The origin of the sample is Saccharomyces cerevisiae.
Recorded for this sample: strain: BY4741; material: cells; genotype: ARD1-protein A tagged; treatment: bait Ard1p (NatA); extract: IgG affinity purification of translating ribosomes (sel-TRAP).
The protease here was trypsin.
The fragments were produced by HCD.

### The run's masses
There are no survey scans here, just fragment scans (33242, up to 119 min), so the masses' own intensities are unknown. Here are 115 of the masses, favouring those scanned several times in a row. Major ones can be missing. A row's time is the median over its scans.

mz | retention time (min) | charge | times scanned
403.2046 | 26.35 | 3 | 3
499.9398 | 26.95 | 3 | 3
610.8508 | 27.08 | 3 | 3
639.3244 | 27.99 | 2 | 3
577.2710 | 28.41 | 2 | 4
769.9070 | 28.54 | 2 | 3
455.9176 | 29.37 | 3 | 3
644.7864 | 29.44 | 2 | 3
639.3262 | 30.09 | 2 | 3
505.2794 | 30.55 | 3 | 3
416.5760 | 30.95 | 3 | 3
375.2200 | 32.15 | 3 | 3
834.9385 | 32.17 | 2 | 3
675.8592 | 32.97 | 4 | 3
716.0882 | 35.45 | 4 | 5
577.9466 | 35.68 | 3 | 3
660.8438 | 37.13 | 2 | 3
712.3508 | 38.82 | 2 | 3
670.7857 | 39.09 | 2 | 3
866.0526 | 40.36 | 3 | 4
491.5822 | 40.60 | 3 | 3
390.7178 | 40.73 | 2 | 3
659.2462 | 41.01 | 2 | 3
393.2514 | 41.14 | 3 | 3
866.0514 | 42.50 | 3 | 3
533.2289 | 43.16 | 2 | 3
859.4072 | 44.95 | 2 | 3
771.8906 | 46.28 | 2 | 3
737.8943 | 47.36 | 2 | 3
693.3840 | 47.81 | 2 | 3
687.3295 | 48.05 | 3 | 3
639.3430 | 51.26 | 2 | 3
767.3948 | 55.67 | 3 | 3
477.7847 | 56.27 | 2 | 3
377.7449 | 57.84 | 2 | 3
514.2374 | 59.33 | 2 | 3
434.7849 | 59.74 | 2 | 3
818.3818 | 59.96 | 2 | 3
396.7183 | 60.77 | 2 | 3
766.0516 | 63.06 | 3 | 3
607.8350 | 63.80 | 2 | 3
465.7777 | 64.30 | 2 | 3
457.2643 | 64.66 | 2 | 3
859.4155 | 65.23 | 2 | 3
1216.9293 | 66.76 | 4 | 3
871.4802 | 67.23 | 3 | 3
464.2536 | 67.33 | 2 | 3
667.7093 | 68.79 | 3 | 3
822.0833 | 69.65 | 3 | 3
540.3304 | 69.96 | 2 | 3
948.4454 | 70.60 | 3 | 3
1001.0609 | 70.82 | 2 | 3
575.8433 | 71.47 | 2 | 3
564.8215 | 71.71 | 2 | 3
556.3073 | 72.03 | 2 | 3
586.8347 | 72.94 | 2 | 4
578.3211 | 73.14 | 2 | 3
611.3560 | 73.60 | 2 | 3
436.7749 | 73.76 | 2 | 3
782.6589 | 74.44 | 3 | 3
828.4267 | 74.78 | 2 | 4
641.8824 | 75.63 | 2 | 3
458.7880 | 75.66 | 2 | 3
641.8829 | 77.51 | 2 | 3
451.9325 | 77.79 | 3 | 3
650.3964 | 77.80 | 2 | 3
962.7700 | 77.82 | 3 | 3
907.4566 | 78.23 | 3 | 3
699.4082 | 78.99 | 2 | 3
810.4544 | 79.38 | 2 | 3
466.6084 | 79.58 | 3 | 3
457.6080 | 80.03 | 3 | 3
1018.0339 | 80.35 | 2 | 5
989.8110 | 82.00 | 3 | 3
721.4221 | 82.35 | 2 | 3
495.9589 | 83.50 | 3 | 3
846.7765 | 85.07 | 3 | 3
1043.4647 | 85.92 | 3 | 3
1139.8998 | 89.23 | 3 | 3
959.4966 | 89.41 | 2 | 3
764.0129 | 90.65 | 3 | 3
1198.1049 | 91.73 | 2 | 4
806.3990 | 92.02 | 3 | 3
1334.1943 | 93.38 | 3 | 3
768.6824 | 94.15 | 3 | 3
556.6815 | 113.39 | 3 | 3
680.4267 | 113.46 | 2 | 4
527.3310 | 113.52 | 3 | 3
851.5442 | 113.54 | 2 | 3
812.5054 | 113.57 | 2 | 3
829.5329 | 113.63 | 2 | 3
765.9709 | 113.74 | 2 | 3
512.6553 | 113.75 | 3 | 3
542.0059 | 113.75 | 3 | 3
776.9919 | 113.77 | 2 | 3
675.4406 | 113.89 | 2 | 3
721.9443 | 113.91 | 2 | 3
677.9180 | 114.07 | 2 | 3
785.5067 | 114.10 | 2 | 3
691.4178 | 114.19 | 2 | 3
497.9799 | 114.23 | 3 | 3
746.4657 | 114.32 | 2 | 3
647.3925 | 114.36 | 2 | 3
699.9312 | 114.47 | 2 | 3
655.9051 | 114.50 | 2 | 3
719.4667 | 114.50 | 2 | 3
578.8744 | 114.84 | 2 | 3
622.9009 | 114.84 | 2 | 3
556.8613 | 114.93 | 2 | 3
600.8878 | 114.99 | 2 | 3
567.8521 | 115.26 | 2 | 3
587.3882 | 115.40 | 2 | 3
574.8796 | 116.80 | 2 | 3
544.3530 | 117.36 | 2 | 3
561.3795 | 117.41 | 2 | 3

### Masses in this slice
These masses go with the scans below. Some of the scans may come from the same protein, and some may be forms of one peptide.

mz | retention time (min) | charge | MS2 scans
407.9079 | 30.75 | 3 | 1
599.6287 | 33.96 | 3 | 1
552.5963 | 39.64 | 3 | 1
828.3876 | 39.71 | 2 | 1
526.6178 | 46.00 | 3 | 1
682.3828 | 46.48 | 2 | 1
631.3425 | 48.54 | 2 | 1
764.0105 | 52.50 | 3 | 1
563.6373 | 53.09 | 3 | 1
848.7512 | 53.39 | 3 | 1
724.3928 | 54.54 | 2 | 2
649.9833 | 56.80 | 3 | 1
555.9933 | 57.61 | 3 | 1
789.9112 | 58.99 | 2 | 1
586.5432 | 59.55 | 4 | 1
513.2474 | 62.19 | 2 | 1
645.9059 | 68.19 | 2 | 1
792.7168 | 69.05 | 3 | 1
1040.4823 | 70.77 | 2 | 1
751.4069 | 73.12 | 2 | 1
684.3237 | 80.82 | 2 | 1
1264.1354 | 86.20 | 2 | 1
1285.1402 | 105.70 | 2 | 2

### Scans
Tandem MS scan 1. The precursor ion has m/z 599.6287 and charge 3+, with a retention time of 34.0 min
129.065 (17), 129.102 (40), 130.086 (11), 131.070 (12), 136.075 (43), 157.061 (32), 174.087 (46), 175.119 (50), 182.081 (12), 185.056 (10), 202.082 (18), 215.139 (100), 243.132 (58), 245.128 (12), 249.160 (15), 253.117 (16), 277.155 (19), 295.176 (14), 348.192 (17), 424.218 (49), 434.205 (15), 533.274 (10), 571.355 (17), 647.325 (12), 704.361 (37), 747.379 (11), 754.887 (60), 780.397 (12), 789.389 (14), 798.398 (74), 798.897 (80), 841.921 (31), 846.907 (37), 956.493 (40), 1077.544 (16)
Matched peaks: 175.12 y1, 647.33 y5, 1077.54 y9, 704.36 y12^2, 754.89 y13^2, 798.40 y14^2, 841.92 y15^2, 202.08 b2, 789.39 y14-H2O^2, 185.06 b2-NH3, 174.09 a2, 798.90 y14^2 13C
Ranked matches: {"NSSTSSRPFSVNNPFR": 0.99}

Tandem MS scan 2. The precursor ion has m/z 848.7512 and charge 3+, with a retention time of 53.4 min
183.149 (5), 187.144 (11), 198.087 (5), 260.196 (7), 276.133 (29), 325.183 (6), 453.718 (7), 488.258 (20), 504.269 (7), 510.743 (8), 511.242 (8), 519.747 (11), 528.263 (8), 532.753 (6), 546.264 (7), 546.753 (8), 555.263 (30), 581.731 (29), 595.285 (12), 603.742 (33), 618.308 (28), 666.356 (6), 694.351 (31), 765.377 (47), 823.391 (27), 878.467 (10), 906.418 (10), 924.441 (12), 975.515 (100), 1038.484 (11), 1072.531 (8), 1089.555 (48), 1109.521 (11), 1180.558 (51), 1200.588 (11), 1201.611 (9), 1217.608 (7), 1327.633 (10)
Matched peaks: 260.20 y2, 504.27 y4, 618.31 y5, 765.38 y6, 878.47 y7, 975.52 y8, 488.26 y8^2, 1089.56 y9, 1217.61 y10, 595.29 b5, 694.35 b6, 823.39 b7, 924.44 b8, 1038.48 b9, 519.75 b9^2, 1109.52 b10, 555.26 b10^2, 1180.56 b11, 1327.63 b12, 1072.53 y9-NH3, 1200.59 y10-NH3, 325.18 b3-H2O, 453.72 b8-H2O^2, 510.74 b9-H2O^2, 546.26 b10-H2O^2, 546.75 b10-NH3^2, 187.14 a2, 666.36 a6, 276.13 int(FQ), 511.24 b9-H2O^2 13C
Ranked matches: {"TIQHDVETNAAFQNPLFNDELK": 0.99}

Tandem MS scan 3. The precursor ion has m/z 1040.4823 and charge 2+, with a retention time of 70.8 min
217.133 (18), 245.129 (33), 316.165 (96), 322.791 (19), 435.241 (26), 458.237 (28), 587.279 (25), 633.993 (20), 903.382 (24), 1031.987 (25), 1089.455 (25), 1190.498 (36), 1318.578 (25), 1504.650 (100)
Matched peaks: 458.24 y4, 587.28 y5, 903.38 y8, 1089.46 y9, 1190.50 y10, 1318.58 y11, 1504.65 y12, 245.13 b2, 316.17 b3, 217.13 a2
Ranked matches: {"FPAFIWQTWSNDEGPER": 0.99}

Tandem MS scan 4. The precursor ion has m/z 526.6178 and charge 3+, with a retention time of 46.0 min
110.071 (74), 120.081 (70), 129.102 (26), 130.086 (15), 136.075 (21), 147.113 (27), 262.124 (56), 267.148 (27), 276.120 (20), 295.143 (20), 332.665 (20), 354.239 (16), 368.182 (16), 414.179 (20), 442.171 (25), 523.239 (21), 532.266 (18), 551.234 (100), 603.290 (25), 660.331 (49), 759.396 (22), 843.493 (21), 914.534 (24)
Matched peaks: 147.11 y1, 843.49 y7, 914.53 y8, 414.18 b3, 551.23 b4, 276.12 b4^2, 332.67 b5^2, 368.18 b6^2, 603.29 b10^2, 129.10 y1-H2O, 130.09 y1-NH3, 523.24 a4, 110.07 immonium H, 120.08 immonium F
Ranked matches: {"HEFHIANLENILK": 0.99}

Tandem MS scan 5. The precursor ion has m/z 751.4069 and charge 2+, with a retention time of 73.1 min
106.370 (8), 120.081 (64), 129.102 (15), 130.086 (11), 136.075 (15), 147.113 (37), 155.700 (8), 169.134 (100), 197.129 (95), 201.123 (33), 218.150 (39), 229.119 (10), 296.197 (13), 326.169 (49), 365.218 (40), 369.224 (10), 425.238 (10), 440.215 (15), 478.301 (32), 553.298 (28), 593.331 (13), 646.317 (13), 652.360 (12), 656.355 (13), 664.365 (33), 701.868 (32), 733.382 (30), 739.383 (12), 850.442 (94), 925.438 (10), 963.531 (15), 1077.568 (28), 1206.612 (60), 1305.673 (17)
Matched peaks: 147.11 y1, 218.15 y2, 365.22 y3, 478.30 y4, 593.33 y5, 664.37 y6, 850.44 y7, 963.53 y8, 1077.57 y9, 1206.61 y10, 1305.67 y11, 701.87 y12^2, 197.13 b2, 296.20 b3, 425.24 b4, 652.36 b6, 129.10 y1-H2O, 130.09 y1-NH3, 201.12 y2-NH3, 169.13 a2, 229.12 int(VE), 326.17 int(PVE), 440.22 int(PVEN), 553.30 int(PVENI), 120.08 immonium F
Ranked matches: {"VPVENIWADIFAK": 0.99}

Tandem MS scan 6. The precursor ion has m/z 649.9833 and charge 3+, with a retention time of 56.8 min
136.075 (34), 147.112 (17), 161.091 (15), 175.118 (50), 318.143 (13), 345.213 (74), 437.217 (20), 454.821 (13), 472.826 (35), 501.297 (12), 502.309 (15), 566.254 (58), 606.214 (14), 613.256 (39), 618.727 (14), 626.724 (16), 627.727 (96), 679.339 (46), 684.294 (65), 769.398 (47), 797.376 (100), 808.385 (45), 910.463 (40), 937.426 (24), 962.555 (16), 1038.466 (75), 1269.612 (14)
Matched peaks: 175.12 y1, 437.22 y3, 566.25 y4, 679.34 y5, 808.39 y6, 937.43 y7, 1038.47 y8, 613.26 b5, 684.29 b6, 797.38 b7, 910.46 b8
Ranked matches: {"DRPEDALLTEELEFDR": 0.99}

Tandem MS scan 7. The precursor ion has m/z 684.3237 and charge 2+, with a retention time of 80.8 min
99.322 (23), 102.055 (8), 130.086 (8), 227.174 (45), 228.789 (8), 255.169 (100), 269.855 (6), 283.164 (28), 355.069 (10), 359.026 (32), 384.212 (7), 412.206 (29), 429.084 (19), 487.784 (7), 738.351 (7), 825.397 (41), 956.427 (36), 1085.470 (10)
Matched peaks: nothing assigned
Ranked matches: not identified

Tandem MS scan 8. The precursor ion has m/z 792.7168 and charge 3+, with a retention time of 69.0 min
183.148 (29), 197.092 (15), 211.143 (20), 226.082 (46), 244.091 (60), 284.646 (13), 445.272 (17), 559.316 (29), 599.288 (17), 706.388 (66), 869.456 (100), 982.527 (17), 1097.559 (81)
Matched peaks: 445.27 y4, 559.32 y5, 706.39 y6, 869.46 y7, 982.53 y8, 1097.56 y9, 244.09 b2, 226.08 b2-H2O, 599.29 b5-H2O, 183.15 int(PI-CO), 211.14 int(PI)
Ranked matches: {"ENYPIVGSASNFDLYFNNAIK": 0.90}

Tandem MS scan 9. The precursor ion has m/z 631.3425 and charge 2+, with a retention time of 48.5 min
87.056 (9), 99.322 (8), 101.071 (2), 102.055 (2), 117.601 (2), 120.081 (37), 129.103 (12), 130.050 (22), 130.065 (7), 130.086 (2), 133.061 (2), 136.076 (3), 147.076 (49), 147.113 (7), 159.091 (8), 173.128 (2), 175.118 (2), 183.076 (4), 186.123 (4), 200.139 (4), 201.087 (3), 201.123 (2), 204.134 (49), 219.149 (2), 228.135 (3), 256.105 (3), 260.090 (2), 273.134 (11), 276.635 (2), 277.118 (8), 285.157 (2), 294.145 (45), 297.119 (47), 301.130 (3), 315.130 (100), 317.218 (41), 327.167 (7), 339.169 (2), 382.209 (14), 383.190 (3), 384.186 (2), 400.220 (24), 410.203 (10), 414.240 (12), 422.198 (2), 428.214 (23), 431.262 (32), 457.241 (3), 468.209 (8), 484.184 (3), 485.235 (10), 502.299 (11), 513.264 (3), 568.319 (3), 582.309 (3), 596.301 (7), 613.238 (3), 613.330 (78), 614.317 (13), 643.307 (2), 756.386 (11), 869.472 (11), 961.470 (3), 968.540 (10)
Matched peaks: 147.08 y1, 294.15 y2, 643.31 b6, 756.39 b7, 869.47 b8, 968.54 b9, 130.05 y1-NH3, 277.12 y2-NH3, 285.16 int(GNI), 87.06 immonium N, 101.07 immonium Q, 102.06 immonium E, 120.08 immonium F
Ranked matches: {"KVEDGNILVFQ": 0.99}

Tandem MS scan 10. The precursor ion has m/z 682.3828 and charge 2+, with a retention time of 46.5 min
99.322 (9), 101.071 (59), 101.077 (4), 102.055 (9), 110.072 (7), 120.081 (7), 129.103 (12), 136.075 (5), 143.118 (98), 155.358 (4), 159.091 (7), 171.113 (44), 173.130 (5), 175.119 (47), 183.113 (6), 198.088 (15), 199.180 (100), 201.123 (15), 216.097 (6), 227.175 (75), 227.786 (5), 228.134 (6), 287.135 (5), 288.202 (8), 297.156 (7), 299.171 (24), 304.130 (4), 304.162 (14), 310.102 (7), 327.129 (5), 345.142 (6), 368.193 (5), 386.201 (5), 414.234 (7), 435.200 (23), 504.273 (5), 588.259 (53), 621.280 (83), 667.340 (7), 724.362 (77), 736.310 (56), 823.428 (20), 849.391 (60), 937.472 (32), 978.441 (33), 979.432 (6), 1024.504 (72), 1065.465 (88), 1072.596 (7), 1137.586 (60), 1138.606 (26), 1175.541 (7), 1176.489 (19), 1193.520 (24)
Matched peaks: 175.12 y1, 288.20 y2, 504.27 y4, 667.34 y5, 724.36 y6, 823.43 y7, 937.47 y8, 1024.50 y9, 1137.59 y10, 227.18 b2, 199.18 a2, 414.23 int(ISNV), 102.06 immonium E, 136.08 immonium Y
Ranked matches: {"LIISNVGYSELR": 0.99}

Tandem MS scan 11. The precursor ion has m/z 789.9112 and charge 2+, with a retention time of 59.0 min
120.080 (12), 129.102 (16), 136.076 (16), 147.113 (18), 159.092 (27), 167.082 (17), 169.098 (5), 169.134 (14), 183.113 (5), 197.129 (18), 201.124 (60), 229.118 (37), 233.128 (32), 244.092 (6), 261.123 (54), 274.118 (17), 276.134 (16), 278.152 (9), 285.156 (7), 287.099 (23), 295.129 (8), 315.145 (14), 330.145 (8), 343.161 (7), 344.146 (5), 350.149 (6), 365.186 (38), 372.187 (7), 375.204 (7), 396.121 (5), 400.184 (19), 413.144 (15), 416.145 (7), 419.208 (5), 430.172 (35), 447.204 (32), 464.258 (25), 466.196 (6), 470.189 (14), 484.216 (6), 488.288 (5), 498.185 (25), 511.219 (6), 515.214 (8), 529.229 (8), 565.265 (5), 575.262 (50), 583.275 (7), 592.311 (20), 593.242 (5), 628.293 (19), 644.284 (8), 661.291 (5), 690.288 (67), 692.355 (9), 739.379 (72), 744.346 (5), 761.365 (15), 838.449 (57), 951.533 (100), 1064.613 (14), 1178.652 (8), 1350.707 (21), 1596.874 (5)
Matched peaks: 147.11 y1, 278.15 y2, 365.19 y3, 464.26 y4, 592.31 y5, 739.38 y6, 838.45 y7, 951.53 y8, 1064.61 y9, 1178.65 y10, 1350.71 y12, 229.12 b2, 344.15 b3, 515.21 b5, 628.29 b6, 129.10 y1-H2O, 261.12 y2-NH3, 498.19 b5-NH3, 201.12 a2, 276.13 int(FQ), 285.16 int(GNI), 287.10 int(DGN), 375.20 int(VFQ), 400.18 int(DGNI), 488.29 int(LVFQ), 120.08 immonium F
Ranked matches: {"VEDGNILVFQVSMK": 0.99}

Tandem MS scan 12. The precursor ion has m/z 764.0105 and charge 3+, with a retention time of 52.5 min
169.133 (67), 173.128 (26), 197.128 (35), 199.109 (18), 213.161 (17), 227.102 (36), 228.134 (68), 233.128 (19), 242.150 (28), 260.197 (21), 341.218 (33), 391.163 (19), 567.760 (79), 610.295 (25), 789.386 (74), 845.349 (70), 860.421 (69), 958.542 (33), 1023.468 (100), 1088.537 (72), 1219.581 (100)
Matched peaks: 260.20 y2, 1023.47 y8, 1219.58 y10, 610.30 y10^2, 242.15 b2, 845.35 b7, 391.16 int(FQD)
Ranked matches: {"LQNNEMDPEPVEEFQDDIK": 0.90}

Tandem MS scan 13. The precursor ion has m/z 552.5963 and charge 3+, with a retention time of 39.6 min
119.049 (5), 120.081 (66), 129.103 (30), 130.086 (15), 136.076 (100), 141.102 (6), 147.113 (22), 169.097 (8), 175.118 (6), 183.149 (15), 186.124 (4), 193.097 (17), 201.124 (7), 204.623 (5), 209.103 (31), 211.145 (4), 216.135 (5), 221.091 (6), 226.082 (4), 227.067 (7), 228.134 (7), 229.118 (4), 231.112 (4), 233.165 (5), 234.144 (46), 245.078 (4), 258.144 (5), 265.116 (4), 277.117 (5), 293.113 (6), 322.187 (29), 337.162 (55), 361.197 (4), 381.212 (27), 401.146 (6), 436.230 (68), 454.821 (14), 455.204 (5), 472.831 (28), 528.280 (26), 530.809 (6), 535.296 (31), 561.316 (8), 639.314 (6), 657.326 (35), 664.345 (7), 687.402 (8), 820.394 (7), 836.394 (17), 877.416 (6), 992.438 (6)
Matched peaks: 147.11 y1, 234.14 y2, 381.21 y3, 528.28 y4, 657.33 y5, 820.39 y6, 877.42 y7, 992.44 y8, 209.10 b2, 337.16 b3, 436.23 b4, 535.30 b5, 664.35 b6, 836.39 b8, 129.10 y1-H2O, 130.09 y1-NH3, 216.14 y2-H2O, 639.31 y5-H2O, 193.10 int(GY-CO), 201.12 int(VE-CO), 221.09 int(GY), 227.07 int(ED-H2O), 228.13 int(QV), 229.12 int(VE), 245.08 int(ED), 265.12 int(YE-CO), 277.12 int(EF), 293.11 int(YE), 120.08 immonium F, 136.08 immonium Y
Ranked matches: {"AHQVVEDGYEFFSK": 0.99}

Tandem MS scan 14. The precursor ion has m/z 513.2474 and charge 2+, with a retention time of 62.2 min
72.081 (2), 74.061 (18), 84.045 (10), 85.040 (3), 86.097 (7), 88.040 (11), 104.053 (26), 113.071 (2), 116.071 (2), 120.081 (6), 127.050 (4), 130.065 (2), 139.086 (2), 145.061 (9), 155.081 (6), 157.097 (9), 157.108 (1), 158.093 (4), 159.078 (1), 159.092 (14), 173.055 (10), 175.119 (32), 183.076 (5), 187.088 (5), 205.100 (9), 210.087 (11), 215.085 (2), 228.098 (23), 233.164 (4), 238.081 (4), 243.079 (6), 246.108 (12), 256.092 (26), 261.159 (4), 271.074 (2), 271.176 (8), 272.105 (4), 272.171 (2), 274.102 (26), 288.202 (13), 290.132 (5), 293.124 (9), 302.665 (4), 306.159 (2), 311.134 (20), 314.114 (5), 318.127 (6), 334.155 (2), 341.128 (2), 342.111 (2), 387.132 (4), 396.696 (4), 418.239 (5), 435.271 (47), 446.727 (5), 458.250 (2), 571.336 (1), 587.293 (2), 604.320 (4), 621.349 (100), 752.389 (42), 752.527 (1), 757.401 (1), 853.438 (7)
Matched peaks: 175.12 y1, 288.20 y2, 435.27 y3, 621.35 y4, 752.39 y5, 853.44 y6, 173.06 b2, 274.10 b3, 157.11 y1-H2O, 158.09 y1-NH3, 271.18 y2-NH3, 418.24 y3-NH3, 604.32 y4-NH3, 302.67 y4-NH3^2, 446.73 y7-H2O^2, 256.09 b3-H2O, 387.13 b4-H2O, 88.04 a1, 145.06 a2, 246.11 a3, 233.16 int(FL-CO), 261.16 int(FL), 290.13 int(MW-CO), 306.16 int(WF-CO), 318.13 int(MW), 334.16 int(WF), 74.06 immonium T, 86.10 immonium L/I, 104.05 immonium M, 120.08 immonium F, 159.09 immonium W
Ranked matches: {"DGTMWFLR": 0.99}

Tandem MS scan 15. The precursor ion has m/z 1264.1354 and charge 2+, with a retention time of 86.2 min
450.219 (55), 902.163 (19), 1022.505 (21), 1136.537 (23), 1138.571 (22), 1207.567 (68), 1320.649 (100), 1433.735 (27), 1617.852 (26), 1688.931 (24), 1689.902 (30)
Matched peaks: 450.22 y4, 1136.54 y10, 1207.57 y11, 1320.65 y12, 1433.74 y13, 1617.85 y15
Ranked matches: {"STESALSYAALILADSEIEISSEK": 0.90}

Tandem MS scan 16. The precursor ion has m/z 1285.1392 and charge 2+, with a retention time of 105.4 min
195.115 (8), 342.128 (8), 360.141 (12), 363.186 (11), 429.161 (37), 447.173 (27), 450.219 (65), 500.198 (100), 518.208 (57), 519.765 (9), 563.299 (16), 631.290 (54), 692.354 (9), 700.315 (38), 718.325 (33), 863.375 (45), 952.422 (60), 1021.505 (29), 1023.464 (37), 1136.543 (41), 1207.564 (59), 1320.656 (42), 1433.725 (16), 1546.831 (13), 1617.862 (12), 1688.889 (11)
Relative to scan 15, this peptide measures about 42.01 Da heavier. The peaks in common include scan 15's y4, y11, y12 and y15.
Matched peaks: 363.19 y3, 450.22 y4, 563.30 y5, 692.35 y6, 1021.51 y9, 1207.56 y11, 1320.66 y12, 1546.83 y14, 1617.86 y15, 1688.89 y16, 360.14 b3, 447.17 b4, 518.21 b5, 631.29 b6, 718.33 b7, 952.42 b9, 1023.46 b10, 1136.54 b11, 1433.73 b14, 342.13 b3-H2O, 429.16 b4-H2O, 500.20 b5-H2O, 700.32 b7-H2O, 863.38 b8-H2O
Ranked matches: {"(+42.01)-STESALSYAALILADSEIEISSEK": 0.99}

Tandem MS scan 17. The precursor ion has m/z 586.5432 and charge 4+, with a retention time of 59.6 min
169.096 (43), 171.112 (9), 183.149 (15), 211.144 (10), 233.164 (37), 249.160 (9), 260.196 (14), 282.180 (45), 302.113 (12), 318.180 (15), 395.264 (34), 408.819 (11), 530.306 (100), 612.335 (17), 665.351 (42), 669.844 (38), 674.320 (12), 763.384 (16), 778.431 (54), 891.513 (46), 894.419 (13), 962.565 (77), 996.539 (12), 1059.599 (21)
Matched peaks: 996.54 y8, 612.34 y10^2, 669.84 y11^2, 318.18 b3, 233.16 a2
Ranked matches: {"LFGLDDSAWDLNSYKDDLKK": 0.60}

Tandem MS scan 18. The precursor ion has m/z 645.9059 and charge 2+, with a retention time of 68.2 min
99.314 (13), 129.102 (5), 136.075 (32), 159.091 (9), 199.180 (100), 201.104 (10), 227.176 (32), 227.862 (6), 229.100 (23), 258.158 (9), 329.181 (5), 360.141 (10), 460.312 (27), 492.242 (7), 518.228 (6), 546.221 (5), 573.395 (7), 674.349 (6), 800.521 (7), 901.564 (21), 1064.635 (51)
Matched peaks: 460.31 y4, 573.40 y5, 800.52 y7, 901.56 y8, 1064.64 y9, 227.18 b2, 129.10 y1-H2O, 199.18 a2, 329.18 int(TNL), 492.24 int(IYTN), 136.08 immonium Y
Ranked matches: {"IIYTNLISLLK": 0.99}

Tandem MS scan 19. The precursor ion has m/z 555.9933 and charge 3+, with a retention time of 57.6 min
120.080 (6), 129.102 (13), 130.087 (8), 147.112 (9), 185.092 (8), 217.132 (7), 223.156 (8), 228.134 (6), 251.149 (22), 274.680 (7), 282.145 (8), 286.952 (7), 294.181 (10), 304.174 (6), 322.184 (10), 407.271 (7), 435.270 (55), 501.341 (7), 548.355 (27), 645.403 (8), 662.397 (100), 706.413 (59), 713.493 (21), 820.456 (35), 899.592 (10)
Matched peaks: 147.11 y1, 294.18 y2, 407.27 y3, 706.41 y6, 820.46 y7, 251.15 b2, 322.18 b3, 435.27 b4, 548.36 b5, 274.68 b5^2, 662.40 b6, 129.10 y1-H2O, 130.09 y1-NH3, 304.17 b3-H2O, 223.16 a2, 228.13 int(IN), 120.08 immonium F
Ranked matches: {"HIAIINLANPTTIFK": 0.99}

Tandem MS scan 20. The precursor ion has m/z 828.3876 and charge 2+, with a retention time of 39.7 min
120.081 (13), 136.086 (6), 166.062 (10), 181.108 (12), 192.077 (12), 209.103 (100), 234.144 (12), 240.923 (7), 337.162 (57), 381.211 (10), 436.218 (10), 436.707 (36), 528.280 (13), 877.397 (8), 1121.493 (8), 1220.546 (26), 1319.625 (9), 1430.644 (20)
The same neutral mass as scan 13, at another charge and at about the same time. Shared peaks include scan 13's b2, b3, y2, y3, y4 and y7.
Matched peaks: 234.14 y2, 381.21 y3, 528.28 y4, 877.40 y7, 1121.49 y9, 1220.55 y10, 1319.63 y11, 209.10 b2, 337.16 b3, 1430.64 y12-NH3, 181.11 a2, 120.08 immonium F
Ranked matches: {"AHQVVEDGYEFFSK": 0.99}

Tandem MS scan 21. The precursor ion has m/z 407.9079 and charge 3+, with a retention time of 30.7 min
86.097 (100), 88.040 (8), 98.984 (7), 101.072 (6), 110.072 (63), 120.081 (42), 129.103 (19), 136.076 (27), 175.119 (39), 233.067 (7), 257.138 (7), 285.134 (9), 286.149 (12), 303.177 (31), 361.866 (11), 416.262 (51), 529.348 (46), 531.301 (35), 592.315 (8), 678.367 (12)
Matched peaks: 175.12 y1, 303.18 y2, 416.26 y3, 529.35 y4, 592.32 b5, 286.15 y2-NH3, 86.10 immonium L/I, 101.07 immonium Q, 110.07 immonium H
Ranked matches: {"NLHNLTLLQR": 0.99}

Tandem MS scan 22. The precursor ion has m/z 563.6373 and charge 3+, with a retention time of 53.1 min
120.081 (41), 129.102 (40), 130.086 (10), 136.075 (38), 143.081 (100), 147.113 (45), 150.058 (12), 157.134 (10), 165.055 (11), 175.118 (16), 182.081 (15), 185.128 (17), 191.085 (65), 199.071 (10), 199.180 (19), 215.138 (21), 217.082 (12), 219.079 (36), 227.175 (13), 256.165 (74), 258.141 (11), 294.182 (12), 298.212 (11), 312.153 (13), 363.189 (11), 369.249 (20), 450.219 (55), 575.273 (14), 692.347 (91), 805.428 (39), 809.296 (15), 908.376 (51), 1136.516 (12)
Compared with scan 16, the neutral mass is about 880.37 Da lighter. The peaks in common include scan 16's y3, y4 and y6. Shifted by that mass: that scan's b11 to 256.17 (b3 here).
Matched peaks: 147.11 y1, 363.19 y3, 450.22 y4, 692.35 y6, 805.43 y7, 143.08 b2, 256.17 b3, 369.25 b4, 129.10 y1-H2O, 130.09 y1-NH3, 258.14 y2-H2O, 157.13 int(AL-CO), 185.13 int(AL), 199.07 int(SE-H2O), 199.18 int(LI-CO), 217.08 int(SE), 227.18 int(LI), 298.21 int(ALI)
Ranked matches: {"AALILADSEIEISSEK": 0.99}

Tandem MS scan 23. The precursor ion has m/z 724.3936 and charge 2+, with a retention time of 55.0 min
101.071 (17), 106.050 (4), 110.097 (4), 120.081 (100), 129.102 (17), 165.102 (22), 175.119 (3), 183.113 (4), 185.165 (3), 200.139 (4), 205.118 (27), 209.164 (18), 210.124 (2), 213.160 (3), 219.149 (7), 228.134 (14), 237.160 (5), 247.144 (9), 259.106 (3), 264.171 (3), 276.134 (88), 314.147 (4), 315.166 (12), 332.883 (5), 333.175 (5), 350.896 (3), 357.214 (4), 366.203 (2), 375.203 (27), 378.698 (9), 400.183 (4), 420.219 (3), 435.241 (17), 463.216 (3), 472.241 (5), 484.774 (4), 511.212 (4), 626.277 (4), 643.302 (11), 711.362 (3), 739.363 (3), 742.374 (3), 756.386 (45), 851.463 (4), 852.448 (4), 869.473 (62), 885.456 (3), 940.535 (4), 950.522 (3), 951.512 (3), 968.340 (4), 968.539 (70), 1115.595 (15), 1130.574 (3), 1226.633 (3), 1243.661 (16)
Relative to scan 9, this peptide measures about 186.10 Da heavier. Shared peaks include that scan's b6, b7, b8 and b9. Moved by the same mass: that scan's y1 to 333.18 (y3 here).
Matched peaks: 106.05 y1, 205.12 y2, 333.18 y3, 357.21 b3, 472.24 b4, 643.30 b6, 756.39 b7, 378.70 b7^2, 869.47 b8, 435.24 b8^2, 968.54 b9, 484.77 b9^2, 1115.60 b10, 1243.66 b11, 315.17 y3-H2O, 463.22 y4-NH3, 626.28 b6-NH3, 739.36 b7-NH3, 851.46 b8-H2O, 852.45 b8-NH3, 950.52 b9-H2O, 951.51 b9-NH3, 1226.63 b11-NH3, 185.17 int(LV-CO), 200.14 int(NI-CO), 213.16 int(LV), 219.15 int(VF-CO), 228.13 int(NI), 247.14 int(VF), 276.13 int(FQ), 375.20 int(VFQ), 400.18 int(DGNI), 101.07 immonium Q, 120.08 immonium F
Ranked matches: {"KVEDGNILVFQVS": 0.99}

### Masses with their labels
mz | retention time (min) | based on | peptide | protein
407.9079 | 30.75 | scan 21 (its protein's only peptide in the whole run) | NLHNLTLLQR | TAF8 (rests on one peptide)
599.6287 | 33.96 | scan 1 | NSSTSSRPFSVNNPFR | PAL1
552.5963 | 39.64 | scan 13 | AHQVVEDGYEFFSK | GLC7
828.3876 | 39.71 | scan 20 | AHQVVEDGYEFFSK | GLC7
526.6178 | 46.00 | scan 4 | HEFHIANLENILK | NOT5
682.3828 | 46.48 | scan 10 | LIISNVGYSELR | MPP6
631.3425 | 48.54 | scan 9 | KVEDGNILVFQ | RPL25
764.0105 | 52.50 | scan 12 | LQNNEMDPEPVEEFQDDIK | NOT5
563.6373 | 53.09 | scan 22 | AALILADSEIEISSEK | RPP1A
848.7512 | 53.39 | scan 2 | TIQHDVETNAAFQNPLFNDELK | NOT5
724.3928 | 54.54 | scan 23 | KVEDGNILVFQVS | RPL25
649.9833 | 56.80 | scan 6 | DRPEDALLTEELEFDR | MPP10
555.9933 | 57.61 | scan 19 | HIAIINLANPTTIFK | GLE2
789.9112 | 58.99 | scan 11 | VEDGNILVFQVSMK | RPL25
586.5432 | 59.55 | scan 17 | LFGLDDSAWDLNSYKDDLKK (uncertain) | MPP6, if the peptide is right
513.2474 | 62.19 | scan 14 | DGTMWFLR | NOT3
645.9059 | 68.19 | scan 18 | IIYTNLISLLK | SDA1
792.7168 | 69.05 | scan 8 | ENYPIVGSASNFDLYFNNAIK | HHO1
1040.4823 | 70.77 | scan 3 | FPAFIWQTWSNDEGPER | HOC1
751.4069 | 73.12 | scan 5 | VPVENIWADIFAK | RPP1A
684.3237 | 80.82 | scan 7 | unassigned | -
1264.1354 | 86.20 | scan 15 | STESALSYAALILADSEIEISSEK | RPP1A
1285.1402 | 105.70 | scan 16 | (+42.01)-STESALSYAALILADSEIEISSEK | RPP1A

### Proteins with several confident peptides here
- Scans 2, 4 and 12: 3 peptides of General negative regulator of transcription subunit 5 (NOT5, Q12514). These scans cover residues 157-169, 171-189 and 339-360 of its 560 residues.
- Scans 5, 15, 16 and 22: 3 peptides of Large ribosomal subunit protein P1A (RPP1A, P05318). These scans cover residues 2-25 and 35-47 of its 106 residues.
- Scans 9, 11 and 23: 3 peptides of Large ribosomal subunit protein uL23 (RPL25, P04456). These scans cover residues 75-89 of its 142 residues.